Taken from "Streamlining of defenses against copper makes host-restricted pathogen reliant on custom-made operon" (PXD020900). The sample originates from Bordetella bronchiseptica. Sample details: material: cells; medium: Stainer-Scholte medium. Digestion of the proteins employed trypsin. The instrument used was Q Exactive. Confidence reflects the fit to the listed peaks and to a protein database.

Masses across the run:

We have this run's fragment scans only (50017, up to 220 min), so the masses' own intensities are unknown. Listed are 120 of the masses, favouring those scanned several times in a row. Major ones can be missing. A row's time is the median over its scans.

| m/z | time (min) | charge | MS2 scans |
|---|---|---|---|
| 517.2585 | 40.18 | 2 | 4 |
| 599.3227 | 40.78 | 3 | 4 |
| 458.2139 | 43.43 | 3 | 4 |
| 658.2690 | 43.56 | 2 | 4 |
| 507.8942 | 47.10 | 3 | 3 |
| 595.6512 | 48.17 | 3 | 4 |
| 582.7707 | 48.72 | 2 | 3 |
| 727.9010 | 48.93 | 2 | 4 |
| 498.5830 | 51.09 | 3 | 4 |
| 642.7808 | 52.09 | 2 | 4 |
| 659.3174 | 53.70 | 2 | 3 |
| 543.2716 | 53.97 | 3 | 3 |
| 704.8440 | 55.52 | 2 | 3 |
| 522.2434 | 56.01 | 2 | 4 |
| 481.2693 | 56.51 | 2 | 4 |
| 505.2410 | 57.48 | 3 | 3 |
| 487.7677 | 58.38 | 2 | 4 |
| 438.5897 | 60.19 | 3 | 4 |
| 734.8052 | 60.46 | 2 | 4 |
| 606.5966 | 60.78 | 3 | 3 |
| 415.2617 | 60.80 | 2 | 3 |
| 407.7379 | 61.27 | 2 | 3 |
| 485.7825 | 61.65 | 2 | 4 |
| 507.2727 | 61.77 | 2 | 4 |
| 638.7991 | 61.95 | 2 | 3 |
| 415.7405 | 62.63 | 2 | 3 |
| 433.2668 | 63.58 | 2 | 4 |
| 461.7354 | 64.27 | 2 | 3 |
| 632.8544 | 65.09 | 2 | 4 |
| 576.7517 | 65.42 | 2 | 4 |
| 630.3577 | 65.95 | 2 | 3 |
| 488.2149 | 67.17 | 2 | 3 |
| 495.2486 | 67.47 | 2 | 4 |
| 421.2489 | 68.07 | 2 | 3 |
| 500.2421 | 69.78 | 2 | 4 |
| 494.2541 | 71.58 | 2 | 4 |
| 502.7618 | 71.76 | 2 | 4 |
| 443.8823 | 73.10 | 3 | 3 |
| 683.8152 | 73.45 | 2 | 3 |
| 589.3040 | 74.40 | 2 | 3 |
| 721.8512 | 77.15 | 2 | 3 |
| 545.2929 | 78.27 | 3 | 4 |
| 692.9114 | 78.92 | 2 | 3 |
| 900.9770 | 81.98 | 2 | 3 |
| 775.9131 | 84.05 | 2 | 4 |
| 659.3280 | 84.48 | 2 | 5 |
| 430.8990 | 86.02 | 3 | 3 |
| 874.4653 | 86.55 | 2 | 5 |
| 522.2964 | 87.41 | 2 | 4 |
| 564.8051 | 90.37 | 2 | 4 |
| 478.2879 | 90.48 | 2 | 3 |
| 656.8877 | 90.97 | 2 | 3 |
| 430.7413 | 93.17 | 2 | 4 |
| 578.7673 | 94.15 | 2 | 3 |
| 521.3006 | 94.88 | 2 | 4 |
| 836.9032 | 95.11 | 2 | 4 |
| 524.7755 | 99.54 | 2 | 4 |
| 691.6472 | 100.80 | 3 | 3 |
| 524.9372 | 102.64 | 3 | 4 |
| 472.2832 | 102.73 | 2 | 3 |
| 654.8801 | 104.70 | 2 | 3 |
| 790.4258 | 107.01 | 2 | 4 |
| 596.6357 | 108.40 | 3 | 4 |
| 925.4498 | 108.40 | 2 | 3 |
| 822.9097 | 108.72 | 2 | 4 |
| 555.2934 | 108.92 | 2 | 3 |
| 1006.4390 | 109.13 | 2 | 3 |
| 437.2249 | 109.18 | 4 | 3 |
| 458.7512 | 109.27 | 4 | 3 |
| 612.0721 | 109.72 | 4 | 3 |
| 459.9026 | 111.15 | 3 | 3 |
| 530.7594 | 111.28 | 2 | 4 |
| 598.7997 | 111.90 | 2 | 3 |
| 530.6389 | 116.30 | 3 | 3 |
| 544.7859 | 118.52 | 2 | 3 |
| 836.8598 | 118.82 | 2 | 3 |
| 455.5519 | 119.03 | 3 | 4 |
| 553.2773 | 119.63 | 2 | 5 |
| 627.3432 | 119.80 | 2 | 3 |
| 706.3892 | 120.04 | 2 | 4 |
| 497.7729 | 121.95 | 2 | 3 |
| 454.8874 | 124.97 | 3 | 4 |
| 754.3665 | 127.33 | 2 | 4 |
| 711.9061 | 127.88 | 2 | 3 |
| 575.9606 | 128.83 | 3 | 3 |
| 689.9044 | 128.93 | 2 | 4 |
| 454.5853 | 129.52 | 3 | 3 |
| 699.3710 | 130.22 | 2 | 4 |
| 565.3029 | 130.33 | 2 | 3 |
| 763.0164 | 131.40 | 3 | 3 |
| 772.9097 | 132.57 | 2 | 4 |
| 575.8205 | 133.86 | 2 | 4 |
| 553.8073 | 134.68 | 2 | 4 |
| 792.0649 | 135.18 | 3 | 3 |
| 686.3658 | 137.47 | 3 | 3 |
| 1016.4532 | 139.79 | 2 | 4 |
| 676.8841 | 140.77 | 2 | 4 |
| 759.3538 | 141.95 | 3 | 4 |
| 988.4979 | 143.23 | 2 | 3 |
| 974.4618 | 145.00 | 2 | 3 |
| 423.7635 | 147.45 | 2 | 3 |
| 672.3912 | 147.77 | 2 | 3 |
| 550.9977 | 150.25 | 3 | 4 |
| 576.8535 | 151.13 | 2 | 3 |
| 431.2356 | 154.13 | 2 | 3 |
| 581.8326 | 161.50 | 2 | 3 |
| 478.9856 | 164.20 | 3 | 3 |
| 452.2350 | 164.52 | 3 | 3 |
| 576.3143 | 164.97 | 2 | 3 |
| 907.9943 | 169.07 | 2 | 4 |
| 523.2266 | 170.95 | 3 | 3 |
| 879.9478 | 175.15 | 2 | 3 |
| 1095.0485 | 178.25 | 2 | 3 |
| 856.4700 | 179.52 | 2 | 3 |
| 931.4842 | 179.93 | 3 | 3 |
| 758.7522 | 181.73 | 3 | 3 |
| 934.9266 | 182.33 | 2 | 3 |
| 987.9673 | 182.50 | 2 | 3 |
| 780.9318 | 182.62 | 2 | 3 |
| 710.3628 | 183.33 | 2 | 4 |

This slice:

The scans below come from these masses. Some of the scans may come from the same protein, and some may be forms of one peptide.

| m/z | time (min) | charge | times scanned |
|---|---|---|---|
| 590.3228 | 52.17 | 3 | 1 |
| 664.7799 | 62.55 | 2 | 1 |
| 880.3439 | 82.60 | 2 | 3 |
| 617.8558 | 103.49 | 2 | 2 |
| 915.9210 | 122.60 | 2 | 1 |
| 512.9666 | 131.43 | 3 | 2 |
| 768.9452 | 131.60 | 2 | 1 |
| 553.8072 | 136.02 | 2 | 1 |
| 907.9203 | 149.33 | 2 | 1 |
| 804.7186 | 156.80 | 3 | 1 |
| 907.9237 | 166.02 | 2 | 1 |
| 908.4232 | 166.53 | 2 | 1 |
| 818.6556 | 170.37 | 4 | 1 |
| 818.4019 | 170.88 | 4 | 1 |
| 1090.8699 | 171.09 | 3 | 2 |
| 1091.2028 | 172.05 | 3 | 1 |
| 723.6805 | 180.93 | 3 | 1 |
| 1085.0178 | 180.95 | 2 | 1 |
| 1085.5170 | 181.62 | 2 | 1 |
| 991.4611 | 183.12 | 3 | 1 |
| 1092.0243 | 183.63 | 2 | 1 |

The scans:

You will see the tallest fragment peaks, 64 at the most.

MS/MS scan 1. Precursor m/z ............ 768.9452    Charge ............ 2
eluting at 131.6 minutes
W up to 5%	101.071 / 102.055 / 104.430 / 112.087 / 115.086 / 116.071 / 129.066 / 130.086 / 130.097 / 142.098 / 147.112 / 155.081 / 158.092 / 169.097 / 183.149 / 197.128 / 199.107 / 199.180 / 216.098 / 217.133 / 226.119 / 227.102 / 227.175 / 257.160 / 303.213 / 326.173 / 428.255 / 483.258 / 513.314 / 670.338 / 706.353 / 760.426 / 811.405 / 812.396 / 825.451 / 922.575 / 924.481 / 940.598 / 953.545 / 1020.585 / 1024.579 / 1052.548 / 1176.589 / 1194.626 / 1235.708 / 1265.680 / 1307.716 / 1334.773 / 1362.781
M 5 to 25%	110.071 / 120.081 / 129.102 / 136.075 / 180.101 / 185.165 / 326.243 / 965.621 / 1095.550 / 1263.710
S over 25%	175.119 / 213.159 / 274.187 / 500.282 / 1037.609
Leading candidate: VILVGNLGRDPEVR
Confidence in the match: very likely, 90%
Explained peaks: 175.119 y(1), 274.187 y(2), 500.282 y(4), 213.159 b(2), 326.243 b(3), 922.575 b(9), 1037.609 b(10), 1263.710 b(12), 1362.781 b(13), 158.092 y(1)-NH3, 257.160 y(2)-NH3, 483.258 y(4)-NH3, 811.405 y(7)-NH3, 924.481 y(8)-NH3, 1095.550 y(10)-NH3, 1194.626 y(11)-NH3, 1307.716 y(12)-NH3, 1020.585 b(10)-NH3, 185.165 a(2), 1235.708 a(12), 1334.773 a(13), 760.426 precursor-NH3++, 199.107 int. PE-CO, 199.180 int. IL-CO, 227.102 int. PE, 227.175 int. IL, 326.173 int. PEV, 102.055 imm(E), 112.087 imm(R-NH3)

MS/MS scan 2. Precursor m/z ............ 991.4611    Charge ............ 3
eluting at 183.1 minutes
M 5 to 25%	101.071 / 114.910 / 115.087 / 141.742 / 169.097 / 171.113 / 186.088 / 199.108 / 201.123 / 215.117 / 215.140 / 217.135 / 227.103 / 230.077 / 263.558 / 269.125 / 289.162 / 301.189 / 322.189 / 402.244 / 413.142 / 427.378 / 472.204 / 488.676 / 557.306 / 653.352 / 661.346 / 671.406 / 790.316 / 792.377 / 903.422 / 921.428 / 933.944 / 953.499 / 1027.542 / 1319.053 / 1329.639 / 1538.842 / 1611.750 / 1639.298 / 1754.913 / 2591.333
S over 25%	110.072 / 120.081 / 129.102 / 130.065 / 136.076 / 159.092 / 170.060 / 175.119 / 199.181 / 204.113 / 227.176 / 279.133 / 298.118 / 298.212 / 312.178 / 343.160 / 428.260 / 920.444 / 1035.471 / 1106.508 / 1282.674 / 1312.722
Leading candidate: WQDKDTGADRYSTEIVADQMQMLGGR isolated at M+1
Confidence in the match: very likely, 90%
Explained peaks: 175.119 y(1), 289.162 y(3), 402.244 y(4), 661.346 y(6), 792.377 y(7), 920.444 y(8), 1035.471 y(9), 1106.508 y(10), 215.117 y(2)-NH3, 903.422 y(8)-NH3, 298.118 b(2)-NH3, 413.142 b(3)-NH3, 101.071 imm(Q), 136.076 imm(Y), 159.092 imm(W)

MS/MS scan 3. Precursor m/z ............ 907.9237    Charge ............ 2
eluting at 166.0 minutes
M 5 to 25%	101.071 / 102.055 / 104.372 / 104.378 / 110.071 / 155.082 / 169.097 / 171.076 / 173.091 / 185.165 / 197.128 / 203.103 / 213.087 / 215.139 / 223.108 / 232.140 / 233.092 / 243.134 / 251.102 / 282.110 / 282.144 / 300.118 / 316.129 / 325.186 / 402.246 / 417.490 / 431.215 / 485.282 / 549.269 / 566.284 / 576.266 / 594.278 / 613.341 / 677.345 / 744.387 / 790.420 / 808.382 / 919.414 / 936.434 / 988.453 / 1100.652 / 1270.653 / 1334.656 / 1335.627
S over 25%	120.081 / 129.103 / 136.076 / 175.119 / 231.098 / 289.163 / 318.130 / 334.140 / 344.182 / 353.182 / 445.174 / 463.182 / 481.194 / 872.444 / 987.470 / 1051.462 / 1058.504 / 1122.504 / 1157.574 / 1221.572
Leading candidate: YSTEIVADQMQM(+15.99)LGGR
Confidence in the match: very likely, 95%
Alternative assignments: YSTEIVADQM(+15.99)QMLGGR, long shot, 5%
Same sequence; the site is what is uncertain.
Explained peaks under the best match: 175.119 y(1), 232.140 y(2), 289.163 y(3), 402.246 y(4), 677.345 y(6), 808.382 y(7), 936.434 y(8), 1051.462 y(9), 1122.504 y(10), 1221.572 y(11), 1334.656 y(12), 251.102 b(2), 481.194 b(4), 594.278 b(5), 485.282 y(5)-CH4SO, 613.341 y(6)-CH4SO, 744.387 y(7)-CH4SO, 872.444 y(8)-CH4SO, 919.414 y(8)-NH3, 987.470 y(9)-CH4SO, 1058.504 y(10)-CH4SO, 1157.574 y(11)-CH4SO, 1270.653 y(12)-CH4SO, 233.092 b(2)-H2O, 334.140 b(3)-H2O, 463.182 b(4)-H2O, 576.266 b(5)-H2O, 223.108 a(2), 566.284 a(5), 203.103 int. TE-CO, 213.087 int. TE-H2O, 215.139 int. EI-CO, 231.098 int. TE, 243.134 int. EI, 300.118 int. STE-H2O, 318.130 int. STE, 344.182 int. TEI, 431.215 int. STEI, 101.071 imm(Q), 102.055 imm(E), 136.076 imm(Y)

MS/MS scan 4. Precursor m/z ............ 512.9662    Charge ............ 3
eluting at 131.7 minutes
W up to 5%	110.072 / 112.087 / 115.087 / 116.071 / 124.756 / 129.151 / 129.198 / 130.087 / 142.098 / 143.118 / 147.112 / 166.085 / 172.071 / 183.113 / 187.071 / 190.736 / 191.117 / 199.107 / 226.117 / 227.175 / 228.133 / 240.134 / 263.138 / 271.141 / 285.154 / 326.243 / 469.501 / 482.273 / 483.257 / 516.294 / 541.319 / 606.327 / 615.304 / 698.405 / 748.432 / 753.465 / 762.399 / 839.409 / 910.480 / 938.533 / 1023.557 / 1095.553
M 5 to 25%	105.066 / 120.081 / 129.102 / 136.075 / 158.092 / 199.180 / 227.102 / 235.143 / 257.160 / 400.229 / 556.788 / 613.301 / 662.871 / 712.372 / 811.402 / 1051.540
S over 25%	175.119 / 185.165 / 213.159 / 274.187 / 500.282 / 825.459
Same neutral mass as scan 1, in a different charge state and at about the same time. The peaks in common include that scan's b(2), b(3), y(1), y(2) and y(4).
Leading candidate: VILVGNLGRDPEVR
Confidence in the match: near certain, 99%
Explained peaks: 175.119 y(1), 274.187 y(2), 500.282 y(4), 615.304 y(5), 556.788 y(10)++, 606.327 y(11)++, 662.871 y(12)++, 213.159 b(2), 326.243 b(3), 158.092 y(1)-NH3, 257.160 y(2)-NH3, 482.273 y(4)-H2O, 483.257 y(4)-NH3, 811.402 y(7)-NH3, 1095.553 y(10)-NH3, 185.165 a(2), 172.071 int. GN, 199.107 int. PE-CO, 199.180 int. IL-CO, 227.102 int. PE, 227.175 int. IL, 228.133 int. NL, 271.141 int. VGN, 285.154 int. GNL, 112.087 imm(R-NH3)

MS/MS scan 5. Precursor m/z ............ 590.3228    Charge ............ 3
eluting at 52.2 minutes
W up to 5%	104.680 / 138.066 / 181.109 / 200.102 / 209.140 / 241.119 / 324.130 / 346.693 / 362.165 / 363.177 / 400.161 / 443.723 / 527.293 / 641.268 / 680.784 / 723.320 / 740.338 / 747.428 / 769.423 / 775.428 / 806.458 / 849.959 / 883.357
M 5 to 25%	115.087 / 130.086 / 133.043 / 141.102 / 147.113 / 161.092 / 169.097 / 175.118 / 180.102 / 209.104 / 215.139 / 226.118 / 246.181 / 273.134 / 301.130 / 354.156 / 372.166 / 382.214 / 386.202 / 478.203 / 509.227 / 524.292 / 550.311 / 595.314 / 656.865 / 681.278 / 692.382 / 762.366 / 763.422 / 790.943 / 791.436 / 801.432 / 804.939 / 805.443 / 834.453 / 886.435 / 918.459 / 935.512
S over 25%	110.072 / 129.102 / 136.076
Leading candidate: APAQRPAAAPQRPAPQAA
Confidence in the match: very likely, 90%
Explained peaks: 161.092 y(2), 386.202 y(4), 935.512 y(9), 169.097 b(2), 524.292 b(5), 692.382 b(7), 346.693 b(7)++, 763.422 b(8), 382.214 b(8)++, 834.453 b(9), 656.865 b(13)++, 804.939 b(16)++, 141.102 a(2), 806.458 a(9), 550.311 int. PAQRP, 805.443 b(16)++ isotope

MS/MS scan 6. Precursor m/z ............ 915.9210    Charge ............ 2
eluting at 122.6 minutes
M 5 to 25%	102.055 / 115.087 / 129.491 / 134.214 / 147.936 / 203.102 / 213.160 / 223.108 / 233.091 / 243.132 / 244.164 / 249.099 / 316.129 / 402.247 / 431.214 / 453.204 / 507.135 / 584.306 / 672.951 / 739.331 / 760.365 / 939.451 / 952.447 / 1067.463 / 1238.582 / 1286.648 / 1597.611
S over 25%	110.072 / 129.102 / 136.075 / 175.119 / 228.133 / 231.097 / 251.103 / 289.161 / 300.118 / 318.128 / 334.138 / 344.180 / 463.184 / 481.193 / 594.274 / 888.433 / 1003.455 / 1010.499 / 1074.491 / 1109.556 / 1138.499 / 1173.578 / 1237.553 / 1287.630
Relative to scan 3, this peptide measures about 15.99 Da heavier. Shared peaks include that scan's b(2), b(4), b(5), y(1), y(3) and y(4). Shifted by that mass: scan 3's y(9) to 1067.463, y(10) to 1138.499, y(11) to 1237.553.
Leading candidate: YSTEIVADQM(+15.99)QM(+15.99)LGGR
Confidence in the match: near certain, 99%
Explained peaks: 175.119 y(1), 289.161 y(3), 402.247 y(4), 1067.463 y(9), 1138.499 y(10), 1237.553 y(11), 251.103 b(2), 481.193 b(4), 594.274 b(5), 888.433 y(8)-CH4SO, 1286.648 y(12)-CH4SO, 233.091 b(2)-H2O, 334.138 b(3)-H2O, 463.184 b(4)-H2O, 223.108 a(2), 228.133 int. LGG, 300.118 int. STE-H2O, 318.128 int. STE, 344.180 int. TEI, 431.214 int. STEI, 102.055 imm(E), 136.075 imm(Y)

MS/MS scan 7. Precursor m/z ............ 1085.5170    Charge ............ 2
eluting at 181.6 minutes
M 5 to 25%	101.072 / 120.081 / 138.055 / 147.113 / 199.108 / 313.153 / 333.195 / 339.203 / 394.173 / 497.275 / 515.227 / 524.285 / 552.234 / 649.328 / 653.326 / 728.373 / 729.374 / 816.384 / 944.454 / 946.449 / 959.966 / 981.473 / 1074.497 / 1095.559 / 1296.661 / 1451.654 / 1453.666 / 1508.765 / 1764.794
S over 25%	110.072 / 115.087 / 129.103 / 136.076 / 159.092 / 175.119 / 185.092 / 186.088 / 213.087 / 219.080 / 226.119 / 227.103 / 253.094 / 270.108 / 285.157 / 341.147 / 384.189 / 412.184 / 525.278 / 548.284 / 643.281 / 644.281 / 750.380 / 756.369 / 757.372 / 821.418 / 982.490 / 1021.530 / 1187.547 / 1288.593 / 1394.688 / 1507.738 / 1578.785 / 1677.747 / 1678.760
Leading candidate: YSPDGAAIC(+57.02)NVSIATTSQWK isolated at M+1
Confidence in the match: near certain, 99%
Explained peaks: 147.113 y(1), 333.195 y(2), 548.284 y(4), 649.328 y(5), 750.380 y(6), 821.418 y(7), 1021.530 y(9), 1394.688 y(12), 1507.738 y(13), 1578.785 y(14), 959.966 y(18)++, 129.103 y(1)-H2O, 270.108 int. PDG, 341.147 int. PDGA, 412.184 int. PDGAA, 101.072 imm(Q), 136.076 imm(Y), 159.092 imm(W)

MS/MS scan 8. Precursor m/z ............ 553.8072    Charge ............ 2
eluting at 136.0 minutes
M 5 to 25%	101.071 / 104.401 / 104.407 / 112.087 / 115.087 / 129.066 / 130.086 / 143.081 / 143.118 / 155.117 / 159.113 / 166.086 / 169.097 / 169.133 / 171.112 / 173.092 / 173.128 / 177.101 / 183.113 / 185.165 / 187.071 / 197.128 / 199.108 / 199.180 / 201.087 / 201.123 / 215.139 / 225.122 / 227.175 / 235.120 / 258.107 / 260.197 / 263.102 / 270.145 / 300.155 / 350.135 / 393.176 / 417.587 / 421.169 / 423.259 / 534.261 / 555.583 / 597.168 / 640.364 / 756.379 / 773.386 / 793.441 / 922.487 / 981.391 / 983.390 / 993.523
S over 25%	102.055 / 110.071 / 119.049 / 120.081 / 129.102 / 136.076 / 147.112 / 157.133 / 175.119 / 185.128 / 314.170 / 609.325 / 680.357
Leading candidate: LAEIAGEYLK
Confidence in the match: near certain, 99%
Explained peaks: 147.112 y(1), 260.197 y(2), 423.259 y(3), 609.325 y(5), 680.357 y(6), 793.441 y(7), 922.487 y(8), 993.523 y(9), 185.128 b(2), 314.170 b(3), 129.102 y(1)-H2O, 130.086 y(1)-NH3, 157.133 a(2), 101.071 int. AG-CO, 129.066 int. AG, 173.092 int. AE-CO, 187.071 int. GE, 201.087 int. AE, 258.107 int. AGE, 350.135 int. GEY, 421.169 int. AGEY, 102.055 imm(E), 136.076 imm(Y)

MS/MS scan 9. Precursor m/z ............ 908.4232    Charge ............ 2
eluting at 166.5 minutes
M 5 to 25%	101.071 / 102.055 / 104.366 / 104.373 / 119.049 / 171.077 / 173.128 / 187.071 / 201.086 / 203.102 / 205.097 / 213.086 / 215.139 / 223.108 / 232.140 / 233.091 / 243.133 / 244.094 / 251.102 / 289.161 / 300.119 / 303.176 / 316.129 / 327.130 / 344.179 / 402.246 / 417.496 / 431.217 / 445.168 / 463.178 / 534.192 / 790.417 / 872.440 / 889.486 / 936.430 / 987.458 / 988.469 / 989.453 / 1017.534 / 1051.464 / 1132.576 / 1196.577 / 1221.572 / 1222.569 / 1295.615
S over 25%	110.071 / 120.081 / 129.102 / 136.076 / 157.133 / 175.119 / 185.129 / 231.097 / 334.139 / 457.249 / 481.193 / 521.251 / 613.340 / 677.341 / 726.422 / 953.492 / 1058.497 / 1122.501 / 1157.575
Leading candidate: YSTEIVADQMQM(+15.99)LGGR isolated at M+1
Confidence in the match: very likely, 95%
Explained peaks: 175.119 y(1), 232.140 y(2), 289.161 y(3), 402.246 y(4), 677.341 y(6), 936.430 y(8), 1051.464 y(9), 1122.501 y(10), 1221.572 y(11), 251.102 b(2), 481.193 b(4), 613.340 y(6)-CH4SO, 872.440 y(8)-CH4SO, 1058.497 y(10)-CH4SO, 1157.575 y(11)-CH4SO, 233.091 b(2)-H2O, 334.139 b(3)-H2O, 463.178 b(4)-H2O, 989.453 b(9)-H2O, 223.108 a(2), 344.179 int. TEI, 101.071 imm(Q), 102.055 imm(E), 136.076 imm(Y), 1222.569 y(11) isotope

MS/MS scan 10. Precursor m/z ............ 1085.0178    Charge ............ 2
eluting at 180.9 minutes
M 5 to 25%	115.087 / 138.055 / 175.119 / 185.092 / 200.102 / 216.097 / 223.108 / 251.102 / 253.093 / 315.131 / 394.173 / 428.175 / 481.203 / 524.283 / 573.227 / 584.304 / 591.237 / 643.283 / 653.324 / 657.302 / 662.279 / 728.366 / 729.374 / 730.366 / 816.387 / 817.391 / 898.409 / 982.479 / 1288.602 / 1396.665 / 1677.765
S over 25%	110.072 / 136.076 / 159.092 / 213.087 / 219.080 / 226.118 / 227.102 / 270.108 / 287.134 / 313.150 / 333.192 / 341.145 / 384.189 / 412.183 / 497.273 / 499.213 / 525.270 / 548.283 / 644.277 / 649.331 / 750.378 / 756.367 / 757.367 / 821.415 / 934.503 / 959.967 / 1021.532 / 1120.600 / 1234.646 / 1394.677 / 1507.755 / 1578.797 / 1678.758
Leading candidate: YSPDGAAIC(+57.02)NVSIATTSQWK
Confidence in the match: near certain, 99%
Explained peaks: 333.192 y(2), 548.283 y(4), 649.331 y(5), 750.378 y(6), 821.415 y(7), 934.503 y(8), 1021.532 y(9), 1120.600 y(10), 1234.646 y(11), 1394.677 y(12), 1507.755 y(13), 1578.797 y(14), 959.967 y(18)++, 251.102 b(2), 591.237 b(6), 662.279 b(7), 573.227 b(6)-H2O, 223.108 a(2), 185.092 int. SP, 200.102 int. GAA, 213.087 int. PD, 216.097 int. SQ, 270.108 int. PDG, 315.131 int. DGAA, 341.145 int. PDGA, 412.183 int. PDGAA, 525.270 int. PDGAAI, 136.076 imm(Y), 159.092 imm(W)

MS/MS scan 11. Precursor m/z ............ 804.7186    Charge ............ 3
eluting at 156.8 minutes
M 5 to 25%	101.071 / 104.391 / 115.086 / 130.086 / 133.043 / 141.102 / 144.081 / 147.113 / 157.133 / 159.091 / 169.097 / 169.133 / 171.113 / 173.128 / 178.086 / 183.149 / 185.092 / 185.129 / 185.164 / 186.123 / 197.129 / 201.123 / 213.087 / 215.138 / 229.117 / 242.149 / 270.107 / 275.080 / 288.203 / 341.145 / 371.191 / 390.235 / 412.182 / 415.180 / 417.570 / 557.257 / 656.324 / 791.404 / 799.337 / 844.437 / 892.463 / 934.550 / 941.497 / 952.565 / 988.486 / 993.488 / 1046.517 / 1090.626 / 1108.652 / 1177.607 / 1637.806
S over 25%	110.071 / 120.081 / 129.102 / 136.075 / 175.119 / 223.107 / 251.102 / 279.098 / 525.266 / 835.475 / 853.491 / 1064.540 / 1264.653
Against scan 10, the neutral mass is about 243.11 Da heavier. The peaks in common include that scan's b(2). Moved by the same mass: that scan's y(4) to 791.404 (y(6) here), y(5) to 892.463 (y(7) here), y(6) to 993.488 (y(8) here), y(7) to 1064.540 (y(9) here), y(8) to 1177.607 (y(10) here).
Leading candidate: YSPDGAAIC(+57.02)NVSIATTSQWKDK
Confidence in the match: very likely, 90%
Explained peaks: 147.113 y(1), 390.235 y(3), 791.404 y(6), 892.463 y(7), 993.488 y(8), 1064.540 y(9), 1177.607 y(10), 1264.653 y(11), 1637.806 y(14), 251.102 b(2), 129.102 y(1)-H2O, 130.086 y(1)-NH3, 1046.517 y(9)-H2O, 223.107 a(2), 270.107 int. PDG, 341.145 int. PDGA, 412.182 int. PDGAA, 525.266 int. PDGAAI, 101.071 imm(Q), 133.043 imm(C(cam)), 136.075 imm(Y), 159.091 imm(W)

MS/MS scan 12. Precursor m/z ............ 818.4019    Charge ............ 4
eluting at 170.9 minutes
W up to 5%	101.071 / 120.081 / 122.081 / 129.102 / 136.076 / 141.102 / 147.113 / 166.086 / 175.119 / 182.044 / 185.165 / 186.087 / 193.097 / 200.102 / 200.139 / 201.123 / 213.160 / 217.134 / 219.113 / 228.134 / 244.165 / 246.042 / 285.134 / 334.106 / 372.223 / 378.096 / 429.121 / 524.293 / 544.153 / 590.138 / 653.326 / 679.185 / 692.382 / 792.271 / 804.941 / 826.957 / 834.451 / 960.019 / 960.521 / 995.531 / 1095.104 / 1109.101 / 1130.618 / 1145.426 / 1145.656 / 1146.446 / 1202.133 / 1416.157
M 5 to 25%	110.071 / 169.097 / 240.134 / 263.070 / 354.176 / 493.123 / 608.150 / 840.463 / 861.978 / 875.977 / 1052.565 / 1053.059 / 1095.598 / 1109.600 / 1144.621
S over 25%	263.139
Compared with scan 5, the neutral mass is about 1501.63 Da heavier. The peaks in common include scan 5's b(2), b(5), b(7), b(9) and b(16)++.
Leading candidate: APAQRPAAAPQRPAPQAAPAANLADM(+15.99)DDDIPF
Confidence in the match: near certain, 99%
Explained peaks: 166.086 y(1), 263.139 y(2), 169.097 b(2), 240.134 b(3), 524.293 b(5), 692.382 b(7), 834.451 b(9), 804.941 b(16)++, 840.463 b(17)++, 875.977 b(18)++, 960.019 b(20)++, 995.531 b(21)++, 1052.565 b(22)++, 1109.101 b(23)++, 1144.621 b(24)++, 1202.133 b(25)++, 141.102 a(2), 186.087 int. AN, 200.102 int. AQ, 200.139 int. NL-CO, 228.134 int. NL, 263.070 int. DM(+15.99), 334.106 int. ADM(+15.99), 354.176 int. PAAN, 378.096 int. DM(+15.99)D, 493.123 int. DM(+15.99)DD, 101.071 imm(Q), 120.081 imm(F), 960.521 b(20)++ isotope, 1053.059 b(22)++ isotope, 1109.600 b(23)++ isotope

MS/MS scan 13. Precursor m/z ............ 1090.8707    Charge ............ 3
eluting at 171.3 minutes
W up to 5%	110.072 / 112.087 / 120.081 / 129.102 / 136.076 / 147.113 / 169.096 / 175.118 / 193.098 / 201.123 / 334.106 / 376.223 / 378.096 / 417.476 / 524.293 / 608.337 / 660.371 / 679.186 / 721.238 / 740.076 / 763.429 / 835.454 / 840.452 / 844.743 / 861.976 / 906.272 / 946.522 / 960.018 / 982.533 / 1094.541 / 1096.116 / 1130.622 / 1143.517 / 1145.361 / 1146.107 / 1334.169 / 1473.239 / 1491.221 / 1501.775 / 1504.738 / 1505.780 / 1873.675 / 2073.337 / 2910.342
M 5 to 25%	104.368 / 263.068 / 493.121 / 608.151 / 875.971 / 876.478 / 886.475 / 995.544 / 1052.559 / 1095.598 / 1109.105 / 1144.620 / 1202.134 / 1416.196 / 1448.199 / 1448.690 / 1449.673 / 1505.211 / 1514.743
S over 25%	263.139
Same neutral mass as scan 12, at another charge and at about the same time. Shared peaks include that scan's b(18)++, b(20)++, b(21)++, b(22)++, b(23)++, b(24)++, b(25)++ and y(2).
Leading candidate: APAQRPAAAPQRPAPQAAPAANLADM(+15.99)DDDIPF
Confidence in the match: very likely, 90%
Explained peaks: 263.139 y(2), 376.223 y(3), 169.096 b(2), 524.293 b(5), 763.429 b(8), 608.337 b(12)++, 840.452 b(17)++, 875.971 b(18)++, 960.018 b(20)++, 995.544 b(21)++, 1052.559 b(22)++, 1109.105 b(23)++, 1144.620 b(24)++, 1202.134 b(25)++, 1448.199 b(29)++, 1504.738 b(30)++, 263.068 int. DM(+15.99), 334.106 int. ADM(+15.99), 378.096 int. DM(+15.99)D, 493.121 int. DM(+15.99)DD, 112.087 imm(R-NH3), 120.081 imm(F), 876.478 b(18)++ isotope, 1448.690 b(29)++ isotope

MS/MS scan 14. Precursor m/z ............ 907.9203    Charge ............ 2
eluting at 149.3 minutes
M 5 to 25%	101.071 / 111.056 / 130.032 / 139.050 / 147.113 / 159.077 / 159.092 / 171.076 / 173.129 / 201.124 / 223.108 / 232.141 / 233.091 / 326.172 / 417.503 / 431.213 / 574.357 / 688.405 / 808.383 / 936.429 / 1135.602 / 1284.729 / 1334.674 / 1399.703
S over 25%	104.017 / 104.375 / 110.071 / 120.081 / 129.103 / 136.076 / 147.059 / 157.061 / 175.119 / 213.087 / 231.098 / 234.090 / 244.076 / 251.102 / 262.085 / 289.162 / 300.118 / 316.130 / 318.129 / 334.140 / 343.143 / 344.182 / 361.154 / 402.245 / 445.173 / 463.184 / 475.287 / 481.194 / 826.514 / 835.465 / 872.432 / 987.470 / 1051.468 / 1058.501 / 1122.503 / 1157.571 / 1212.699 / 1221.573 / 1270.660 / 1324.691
Same precursor as scan 3, but 17 min earlier. A modification may sit on another residue here, which would move the fragments between the two sites. Recurring here: that scan's y(1), y(2), y(3), y(4), y(7), y(9), y(10) and y(11).
Leading candidate: YSTEIVADQM(+15.99)QMLGGR
Confidence in the match: toss-up, 60%
Alternative assignments: YSTEIVADQMQM(+15.99)LGGR, toss-up, 40%
Same sequence; the site is what is uncertain.
Explained peaks under the best match: 175.119 y(1), 232.141 y(2), 289.162 y(3), 402.245 y(4), 808.383 y(7), 1051.468 y(9), 1122.503 y(10), 1221.573 y(11), 251.102 b(2), 481.194 b(4), 987.470 y(9)-CH4SO, 1058.501 y(10)-CH4SO, 1157.571 y(11)-CH4SO, 1270.660 y(12)-CH4SO, 1399.703 y(13)-CH4SO, 233.091 b(2)-H2O, 334.140 b(3)-H2O, 463.184 b(4)-H2O, 223.108 a(2), 300.118 int. STE-H2O, 318.129 int. STE, 326.172 int. TEI-H2O, 344.182 int. TEI, 431.213 int. STEI, 101.071 imm(Q), 136.076 imm(Y)

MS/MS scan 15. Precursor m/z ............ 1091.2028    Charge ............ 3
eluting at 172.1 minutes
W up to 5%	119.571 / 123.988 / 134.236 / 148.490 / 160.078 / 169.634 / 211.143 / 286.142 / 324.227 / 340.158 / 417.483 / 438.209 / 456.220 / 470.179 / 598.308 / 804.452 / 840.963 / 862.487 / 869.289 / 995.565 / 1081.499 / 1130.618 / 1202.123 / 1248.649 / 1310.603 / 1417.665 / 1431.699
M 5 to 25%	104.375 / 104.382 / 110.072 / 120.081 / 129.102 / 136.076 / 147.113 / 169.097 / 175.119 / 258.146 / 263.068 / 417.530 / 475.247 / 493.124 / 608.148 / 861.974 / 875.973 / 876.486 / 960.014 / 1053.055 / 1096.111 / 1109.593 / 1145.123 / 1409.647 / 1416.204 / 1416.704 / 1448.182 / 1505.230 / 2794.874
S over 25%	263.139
Relative to scan 13, this peptide measures about 1.00 Da heavier. The peaks in common include scan 13's b(2), b(18)++, b(20)++ and y(2). Moved by the same mass, divided by the ion's charge: scan 13's b(22)++ to 1053.055, b(23)++ to 1109.593, b(24)++ to 1145.123, b(30)++ to 1505.230.
Leading candidate: APAQRPAAAPQRPAPQAAPAAN(+0.98)LADM(+15.99)DDDIPF
Confidence in the match: toss-up, 55%
Alternative assignments: other, toss-up, 45%
Explained peaks: 263.139 y(2), 169.097 b(2), 875.973 b(18)++, 960.014 b(20)++, 1053.055 b(22)++, 1109.593 b(23)++, 1145.123 b(24)++, 1505.230 b(30)++, 493.124 int. DM(+15.99)DD, 120.081 imm(F)

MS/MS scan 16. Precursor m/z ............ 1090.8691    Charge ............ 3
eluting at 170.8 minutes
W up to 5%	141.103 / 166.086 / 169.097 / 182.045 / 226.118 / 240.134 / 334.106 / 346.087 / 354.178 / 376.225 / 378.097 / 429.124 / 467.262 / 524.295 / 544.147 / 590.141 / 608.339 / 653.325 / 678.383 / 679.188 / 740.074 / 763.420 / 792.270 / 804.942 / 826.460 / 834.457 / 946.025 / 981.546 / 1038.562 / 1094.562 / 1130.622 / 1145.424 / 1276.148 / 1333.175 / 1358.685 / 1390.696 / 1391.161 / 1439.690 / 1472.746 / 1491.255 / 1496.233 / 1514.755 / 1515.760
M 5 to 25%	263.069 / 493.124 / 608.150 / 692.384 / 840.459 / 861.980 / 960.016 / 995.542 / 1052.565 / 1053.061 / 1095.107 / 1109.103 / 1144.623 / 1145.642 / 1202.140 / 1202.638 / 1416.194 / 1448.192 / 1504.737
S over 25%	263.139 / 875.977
The same precursor as scan 13. Shared peaks include that scan's b(22)++, b(23)++, b(24)++, b(25)++, b(29)++, b(30)++, y(2) and y(3).
Leading candidate: APAQRPAAAPQRPAPQAAPAANLADM(+15.99)DDDIPF
Confidence in the match: near certain, 99%
Explained peaks: 166.086 y(1), 263.139 y(2), 376.225 y(3), 169.097 b(2), 240.134 b(3), 524.295 b(5), 692.384 b(7), 763.420 b(8), 834.457 b(9), 608.339 b(12)++, 804.942 b(16)++, 840.459 b(17)++, 875.977 b(18)++, 960.016 b(20)++, 995.542 b(21)++, 1052.565 b(22)++, 1109.103 b(23)++, 1144.623 b(24)++, 1202.140 b(25)++, 1333.175 b(27)++, 1448.192 b(29)++, 1504.737 b(30)++, 1439.690 b(29)-NH3++, 1496.233 b(30)-NH3++, 141.103 a(2), 226.118 int. PQ, 263.069 int. DM(+15.99), 334.106 int. ADM(+15.99), 346.087 int. DDD, 354.178 int. PAAN, 378.097 int. DM(+15.99)D, 467.262 int. PAANL, 493.124 int. DM(+15.99)DD, 1053.061 b(22)++ isotope, 1202.638 b(25)++ isotope

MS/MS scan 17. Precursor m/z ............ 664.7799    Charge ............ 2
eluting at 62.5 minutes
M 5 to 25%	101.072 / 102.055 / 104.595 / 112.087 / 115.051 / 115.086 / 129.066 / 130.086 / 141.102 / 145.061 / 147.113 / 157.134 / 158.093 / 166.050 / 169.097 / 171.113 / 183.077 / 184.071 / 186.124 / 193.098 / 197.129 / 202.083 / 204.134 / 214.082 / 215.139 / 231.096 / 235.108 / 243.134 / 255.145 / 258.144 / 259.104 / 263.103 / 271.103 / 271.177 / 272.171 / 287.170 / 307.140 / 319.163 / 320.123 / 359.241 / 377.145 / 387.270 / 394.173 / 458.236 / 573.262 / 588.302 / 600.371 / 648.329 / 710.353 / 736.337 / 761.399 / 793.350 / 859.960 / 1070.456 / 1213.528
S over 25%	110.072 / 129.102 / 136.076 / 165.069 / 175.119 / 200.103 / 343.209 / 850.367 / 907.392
Leading candidate: SGGGYGGGYDDAPR
Confidence in the match: near certain, 99%
Explained peaks: 175.119 y(1), 272.171 y(2), 343.209 y(3), 458.236 y(4), 573.262 y(5), 736.337 y(6), 793.350 y(7), 850.367 y(8), 907.392 y(9), 1070.456 y(10), 145.061 b(2), 202.083 b(3), 259.104 b(4), 158.093 y(1)-NH3, 255.145 y(2)-NH3, 184.071 b(3)-H2O, 115.051 int. GG, 141.102 int. AP-CO, 169.097 int. AP, 112.087 imm(R-NH3), 136.076 imm(Y)

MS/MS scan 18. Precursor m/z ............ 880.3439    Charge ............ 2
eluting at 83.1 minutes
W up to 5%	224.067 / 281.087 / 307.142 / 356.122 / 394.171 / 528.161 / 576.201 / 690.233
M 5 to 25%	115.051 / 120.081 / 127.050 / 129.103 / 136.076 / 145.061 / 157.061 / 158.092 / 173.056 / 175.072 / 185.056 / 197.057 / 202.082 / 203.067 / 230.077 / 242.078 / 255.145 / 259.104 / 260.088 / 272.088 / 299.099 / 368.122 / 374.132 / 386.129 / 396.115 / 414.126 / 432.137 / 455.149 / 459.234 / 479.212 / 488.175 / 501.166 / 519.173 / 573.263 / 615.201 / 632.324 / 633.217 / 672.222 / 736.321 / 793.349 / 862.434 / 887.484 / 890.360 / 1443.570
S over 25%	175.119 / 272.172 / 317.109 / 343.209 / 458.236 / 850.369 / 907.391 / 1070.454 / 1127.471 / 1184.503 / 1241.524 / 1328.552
Compared with scan 17, this peptide measures about 431.13 Da heavier. Recurring here: scan 17's y(3), y(4), y(5), y(6), y(7), y(8), y(9) and y(10). Moved by the same mass: scan 17's b(3) to 633.217 (b(8) here), b(4) to 690.233 (b(9) here).
Leading candidate: DSGGDSGGGYGGGYDDAPR
Confidence in the match: near certain, 99%
Explained peaks: 175.119 y(1), 272.172 y(2), 343.209 y(3), 458.236 y(4), 573.263 y(5), 736.321 y(6), 793.349 y(7), 850.369 y(8), 907.391 y(9), 1070.454 y(10), 1127.471 y(11), 1184.503 y(12), 1241.524 y(13), 1328.552 y(14), 1443.570 y(15), 203.067 b(2), 260.088 b(3), 317.109 b(4), 432.137 b(5), 519.173 b(6), 633.217 b(8), 690.233 b(9), 158.092 y(1)-NH3, 255.145 y(2)-NH3, 890.360 y(9)-NH3, 185.056 b(2)-H2O, 242.078 b(3)-H2O, 299.099 b(4)-H2O, 414.126 b(5)-H2O, 615.201 b(8)-H2O, 672.222 b(9)-H2O, 175.072 a(2), 115.051 int. GG, 127.050 int. SG-H2O, 145.061 int. SG, 173.056 int. GD, 202.082 int. SGG, 230.077 int. GGD, 259.104 int. SGGG, 136.076 imm(Y)

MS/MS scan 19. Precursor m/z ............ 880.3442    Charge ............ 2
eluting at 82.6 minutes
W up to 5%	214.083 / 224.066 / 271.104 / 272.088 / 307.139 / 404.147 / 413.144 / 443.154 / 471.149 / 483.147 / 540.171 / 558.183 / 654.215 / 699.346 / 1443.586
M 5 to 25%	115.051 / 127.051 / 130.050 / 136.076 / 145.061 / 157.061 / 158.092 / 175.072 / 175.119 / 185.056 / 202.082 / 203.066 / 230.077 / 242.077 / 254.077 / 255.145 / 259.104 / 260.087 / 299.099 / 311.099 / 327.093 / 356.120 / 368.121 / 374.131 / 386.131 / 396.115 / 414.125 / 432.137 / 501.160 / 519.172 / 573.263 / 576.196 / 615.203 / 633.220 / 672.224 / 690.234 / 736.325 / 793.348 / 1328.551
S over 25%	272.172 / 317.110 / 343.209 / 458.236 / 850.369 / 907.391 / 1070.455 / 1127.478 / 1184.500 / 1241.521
Same precursor as scan 18. Recurring here: that scan's y(8), y(9), y(10), y(11), y(12), y(13), y(14) and y(15).
Leading candidate: DSGGDSGGGYGGGYDDAPR
Confidence in the match: near certain, 99%
Explained peaks: 175.119 y(1), 272.172 y(2), 343.209 y(3), 458.236 y(4), 573.263 y(5), 736.325 y(6), 793.348 y(7), 850.369 y(8), 907.391 y(9), 1070.455 y(10), 1127.478 y(11), 1184.500 y(12), 1241.521 y(13), 1328.551 y(14), 1443.586 y(15), 203.066 b(2), 260.087 b(3), 317.110 b(4), 432.137 b(5), 519.172 b(6), 576.196 b(7), 690.234 b(9), 158.092 y(1)-NH3, 255.145 y(2)-NH3, 185.056 b(2)-H2O, 242.077 b(3)-H2O, 299.099 b(4)-H2O, 414.125 b(5)-H2O, 501.160 b(6)-H2O, 558.183 b(7)-H2O, 615.203 b(8)-H2O, 672.224 b(9)-H2O, 175.072 a(2), 115.051 int. GG, 127.051 int. SG-H2O, 145.061 int. SG, 202.082 int. SGG, 230.077 int. GGD, 259.104 int. SGGG, 136.076 imm(Y)

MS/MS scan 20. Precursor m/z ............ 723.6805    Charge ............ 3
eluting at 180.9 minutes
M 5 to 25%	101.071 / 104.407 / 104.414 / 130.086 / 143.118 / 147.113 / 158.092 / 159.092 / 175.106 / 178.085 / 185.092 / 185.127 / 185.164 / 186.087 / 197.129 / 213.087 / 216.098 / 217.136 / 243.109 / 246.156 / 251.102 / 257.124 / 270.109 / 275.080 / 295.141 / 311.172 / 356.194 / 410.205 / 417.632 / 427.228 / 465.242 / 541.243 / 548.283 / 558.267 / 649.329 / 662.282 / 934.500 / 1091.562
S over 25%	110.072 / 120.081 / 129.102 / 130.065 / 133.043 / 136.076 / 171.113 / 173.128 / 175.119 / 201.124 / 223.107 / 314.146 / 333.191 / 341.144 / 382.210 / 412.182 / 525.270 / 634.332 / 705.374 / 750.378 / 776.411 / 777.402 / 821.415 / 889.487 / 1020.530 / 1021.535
The same neutral mass as scan 10, at another charge and at about the same time. Recurring here: that scan's b(7), y(2), y(4), y(5), y(6), y(7), y(8) and y(9).
Leading candidate: YSPDGAAIC(+57.02)NVSIATTSQWK
Confidence in the match: near certain, 99%
Explained peaks: 147.113 y(1), 333.191 y(2), 548.283 y(4), 649.329 y(5), 750.378 y(6), 821.415 y(7), 934.500 y(8), 1021.535 y(9), 251.102 b(2), 662.282 b(7), 129.102 y(1)-H2O, 130.086 y(1)-NH3, 223.107 a(2), 270.109 int. PDG, 341.144 int. PDGA, 412.182 int. PDGAA, 525.270 int. PDGAAI, 101.071 imm(Q), 133.043 imm(C(cam)), 136.076 imm(Y), 159.092 imm(W)
Apparently also in the isolation window: LGANAMLAASMAVAR/2 at m/z 723.88, with 171.113 b(2), 175.119 y(1), 246.156 y(2), 356.194 b(4), 427.228 b(5), 558.267 b(6), 634.332 y(6), 705.374 y(7), 776.411 y(8), 889.487 y(9), 1020.530 y(10)

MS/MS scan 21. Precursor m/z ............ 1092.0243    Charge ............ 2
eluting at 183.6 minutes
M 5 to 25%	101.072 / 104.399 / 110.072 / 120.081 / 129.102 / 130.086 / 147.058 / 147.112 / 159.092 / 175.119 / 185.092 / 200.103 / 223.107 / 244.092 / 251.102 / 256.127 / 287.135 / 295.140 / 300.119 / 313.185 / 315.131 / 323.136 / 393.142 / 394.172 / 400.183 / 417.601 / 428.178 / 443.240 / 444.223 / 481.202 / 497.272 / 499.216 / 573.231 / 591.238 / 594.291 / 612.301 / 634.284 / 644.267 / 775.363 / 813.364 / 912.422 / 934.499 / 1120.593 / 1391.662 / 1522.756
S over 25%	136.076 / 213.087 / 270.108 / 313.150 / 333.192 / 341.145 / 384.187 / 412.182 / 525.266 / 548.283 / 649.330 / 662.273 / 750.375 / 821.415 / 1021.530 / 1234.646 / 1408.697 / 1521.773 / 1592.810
Relative to scan 10, this peptide measures about 14.01 Da heavier. Recurring here: that scan's y(4), y(5), y(6), y(7), y(8), y(9), y(10) and y(11). Shifted by that mass: scan 10's y(12) to 1408.697, y(13) to 1521.773, y(14) to 1592.810.
Leading candidate: YSPDGAAIC(+71.04)NVSIATTSQWK
Confidence in the match: very likely, 90%
Explained peaks: 147.112 y(1), 333.192 y(2), 548.283 y(4), 649.330 y(5), 750.375 y(6), 821.415 y(7), 934.499 y(8), 1021.530 y(9), 1120.593 y(10), 1234.646 y(11), 1408.697 y(12), 1521.773 y(13), 1592.810 y(14), 251.102 b(2), 591.238 b(6), 662.273 b(7), 775.363 b(8), 129.102 y(1)-H2O, 130.086 y(1)-NH3, 443.240 y(3)-H2O, 444.223 y(3)-NH3, 1391.662 y(12)-NH3, 573.231 b(6)-H2O, 644.267 b(7)-H2O, 223.107 a(2), 634.284 a(7), 185.092 int. SP, 200.103 int. GAA, 213.087 int. PD, 244.092 int. DGA, 270.108 int. PDG, 300.119 int. SPD, 313.185 int. GAAI, 315.131 int. DGAA, 341.145 int. PDGA, 412.182 int. PDGAA, 525.266 int. PDGAAI, 101.072 imm(Q), 136.076 imm(Y), 159.092 imm(W)

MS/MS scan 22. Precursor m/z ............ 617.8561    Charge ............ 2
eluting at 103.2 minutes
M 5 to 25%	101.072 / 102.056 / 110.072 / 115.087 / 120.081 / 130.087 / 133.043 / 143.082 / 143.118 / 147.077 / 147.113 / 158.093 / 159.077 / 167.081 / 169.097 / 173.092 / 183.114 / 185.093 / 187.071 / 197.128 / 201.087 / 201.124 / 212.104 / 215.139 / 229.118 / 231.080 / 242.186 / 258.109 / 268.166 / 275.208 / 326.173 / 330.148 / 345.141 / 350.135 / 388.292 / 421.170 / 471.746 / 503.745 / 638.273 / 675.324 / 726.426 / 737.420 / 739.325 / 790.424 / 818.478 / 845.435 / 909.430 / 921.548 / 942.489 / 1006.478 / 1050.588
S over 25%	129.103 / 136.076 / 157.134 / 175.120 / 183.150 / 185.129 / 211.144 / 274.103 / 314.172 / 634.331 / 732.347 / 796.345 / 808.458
Relative to scan 8, this peptide measures about 128.10 Da heavier. The peaks in common include scan 8's b(2), b(3) and y(1). Moved by the same mass: that scan's y(2) to 388.292 (y(3) here), y(5) to 737.420 (y(6) here), y(6) to 808.458 (y(7) here), y(7) to 921.548 (y(8) here), y(8) to 1050.588 (y(9) here).
Leading candidate: LAEIAGEYLKK
Confidence in the match: near certain, 99%
Explained peaks: 147.113 y(1), 275.208 y(2), 388.292 y(3), 737.420 y(6), 808.458 y(7), 921.548 y(8), 1050.588 y(9), 185.129 b(2), 314.172 b(3), 129.103 y(1)-H2O, 130.087 y(1)-NH3, 942.489 b(9)-H2O, 157.134 a(2), 258.109 int. AGE, 350.135 int. GEY, 421.170 int. AGEY, 102.056 imm(E), 136.076 imm(Y)
Apparently also in the isolation window: IDPIGTC(+57.02)VGM(+15.99)R/2 at m/z 617.80, with 175.120 y(1), 229.118 b(2), 326.173 b(3), 638.273 y(5), 739.325 y(6), 796.345 y(7), 909.430 y(8), 1006.478 y(9)

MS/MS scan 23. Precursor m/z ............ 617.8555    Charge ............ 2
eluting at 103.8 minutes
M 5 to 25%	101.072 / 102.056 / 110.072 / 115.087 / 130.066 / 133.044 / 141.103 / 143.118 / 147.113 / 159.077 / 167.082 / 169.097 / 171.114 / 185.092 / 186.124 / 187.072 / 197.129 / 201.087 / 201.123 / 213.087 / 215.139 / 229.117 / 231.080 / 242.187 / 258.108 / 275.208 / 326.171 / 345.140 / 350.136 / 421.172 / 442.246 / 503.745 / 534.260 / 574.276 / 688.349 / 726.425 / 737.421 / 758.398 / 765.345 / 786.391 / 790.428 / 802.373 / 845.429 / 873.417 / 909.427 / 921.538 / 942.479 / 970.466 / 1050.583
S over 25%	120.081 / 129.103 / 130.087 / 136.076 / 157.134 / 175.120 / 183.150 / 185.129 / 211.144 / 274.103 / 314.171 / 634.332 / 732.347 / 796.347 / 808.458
Same precursor as scan 22. Shared peaks include that scan's b(2), b(3), y(1), y(2), y(6), y(7), y(8) and y(9).
Leading candidate: LAEIAGEYLKK
Confidence in the match: near certain, 99%
Explained peaks: 147.113 y(1), 275.208 y(2), 737.421 y(6), 808.458 y(7), 921.538 y(8), 1050.583 y(9), 185.129 b(2), 314.171 b(3), 129.103 y(1)-H2O, 130.087 y(1)-NH3, 157.134 a(2), 258.108 int. AGE, 350.136 int. GEY, 421.172 int. AGEY, 102.056 imm(E), 136.076 imm(Y)

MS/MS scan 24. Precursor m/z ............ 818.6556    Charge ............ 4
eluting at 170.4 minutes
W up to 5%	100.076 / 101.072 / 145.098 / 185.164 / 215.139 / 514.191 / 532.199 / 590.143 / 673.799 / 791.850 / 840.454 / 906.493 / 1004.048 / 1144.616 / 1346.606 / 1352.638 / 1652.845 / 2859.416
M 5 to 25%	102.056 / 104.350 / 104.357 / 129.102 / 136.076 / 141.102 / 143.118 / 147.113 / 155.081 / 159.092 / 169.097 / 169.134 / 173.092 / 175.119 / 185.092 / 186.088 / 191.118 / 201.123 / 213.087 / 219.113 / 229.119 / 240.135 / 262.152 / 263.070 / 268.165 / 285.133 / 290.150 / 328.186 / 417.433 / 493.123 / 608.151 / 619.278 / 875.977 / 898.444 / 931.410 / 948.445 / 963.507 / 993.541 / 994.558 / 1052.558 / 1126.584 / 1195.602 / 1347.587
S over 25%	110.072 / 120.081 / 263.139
Leading candidate: APAQRPAAAPQRPAPQAAPAANLADM(+15.99)DDDIPF isolated at M+1
Confidence in the match: toss-up, 60%
Alternative assignments: other, toss-up, 40%
Explained peaks: 263.139 y(2), 169.097 b(2), 240.135 b(3), 840.454 b(17)++, 875.977 b(18)++, 1052.558 b(22)++, 1144.616 b(24)++, 141.102 a(2), 493.123 int. DM(+15.99)DD, 101.072 imm(Q), 120.081 imm(F)

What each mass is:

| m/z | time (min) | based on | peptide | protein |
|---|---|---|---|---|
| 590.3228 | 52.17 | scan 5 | APAQRPAAAPQRPAPQAA | ssb |
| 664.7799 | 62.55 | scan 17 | SGGGYGGGYDDAPR | ssb |
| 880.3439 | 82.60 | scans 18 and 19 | DSGGDSGGGYGGGYDDAPR | ssb |
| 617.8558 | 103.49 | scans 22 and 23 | LAEIAGEYLKK | ssb |
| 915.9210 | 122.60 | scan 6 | YSTEIVADQM(+15.99)QM(+15.99)LGGR | ssb |
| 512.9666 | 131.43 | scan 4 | VILVGNLGRDPEVR | ssb |
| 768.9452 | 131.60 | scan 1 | VILVGNLGRDPEVR | ssb |
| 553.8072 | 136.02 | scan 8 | LAEIAGEYLK | ssb |
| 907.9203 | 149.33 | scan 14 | YSTEIVADQM(+15.99)QMLGGR (site uncertain) | ssb |
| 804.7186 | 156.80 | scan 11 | YSPDGAAIC(+57.02)NVSIATTSQWKDK | ssb |
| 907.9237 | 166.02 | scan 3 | YSTEIVADQMQM(+15.99)LGGR (site uncertain) | ssb |
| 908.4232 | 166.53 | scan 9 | YSTEIVADQMQM(+15.99)LGGR isolated at M+1 | ssb |
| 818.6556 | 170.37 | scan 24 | APAQRPAAAPQRPAPQAAPAANLADM(+15.99)DDDIPF isolated at M+1 (uncertain) | ssb, if the peptide is right |
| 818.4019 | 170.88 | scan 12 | APAQRPAAAPQRPAPQAAPAANLADM(+15.99)DDDIPF | ssb |
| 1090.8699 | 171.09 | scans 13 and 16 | APAQRPAAAPQRPAPQAAPAANLADM(+15.99)DDDIPF | ssb |
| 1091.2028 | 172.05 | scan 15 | APAQRPAAAPQRPAPQAAPAAN(+0.98)LADM(+15.99)DDDIPF (uncertain) | ssb, if the peptide is right |
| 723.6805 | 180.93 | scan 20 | YSPDGAAIC(+57.02)NVSIATTSQWK | ssb |
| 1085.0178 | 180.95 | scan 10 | YSPDGAAIC(+57.02)NVSIATTSQWK | ssb |
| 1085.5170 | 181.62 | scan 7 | YSPDGAAIC(+57.02)NVSIATTSQWK isolated at M+1 | ssb |
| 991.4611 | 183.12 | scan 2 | WQDKDTGADRYSTEIVADQMQMLGGR isolated at M+1 | ssb |
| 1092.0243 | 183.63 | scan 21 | YSPDGAAIC(+71.04)NVSIATTSQWK | ssb |

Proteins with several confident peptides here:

- Scans 1, 2, 3, 4, 5, 6, 7, 8, 9, 10, 11, 12, 13, 14, 16, 17, 18, 19, 20, 21, 22 and 23: 11 peptides of Single-stranded DNA-binding protein (ssb, P66847). These scans cover residues 7-42, 62-72, 87-131 and 135-166 of its 166 residues. Scans 15 and 24 may belong here too.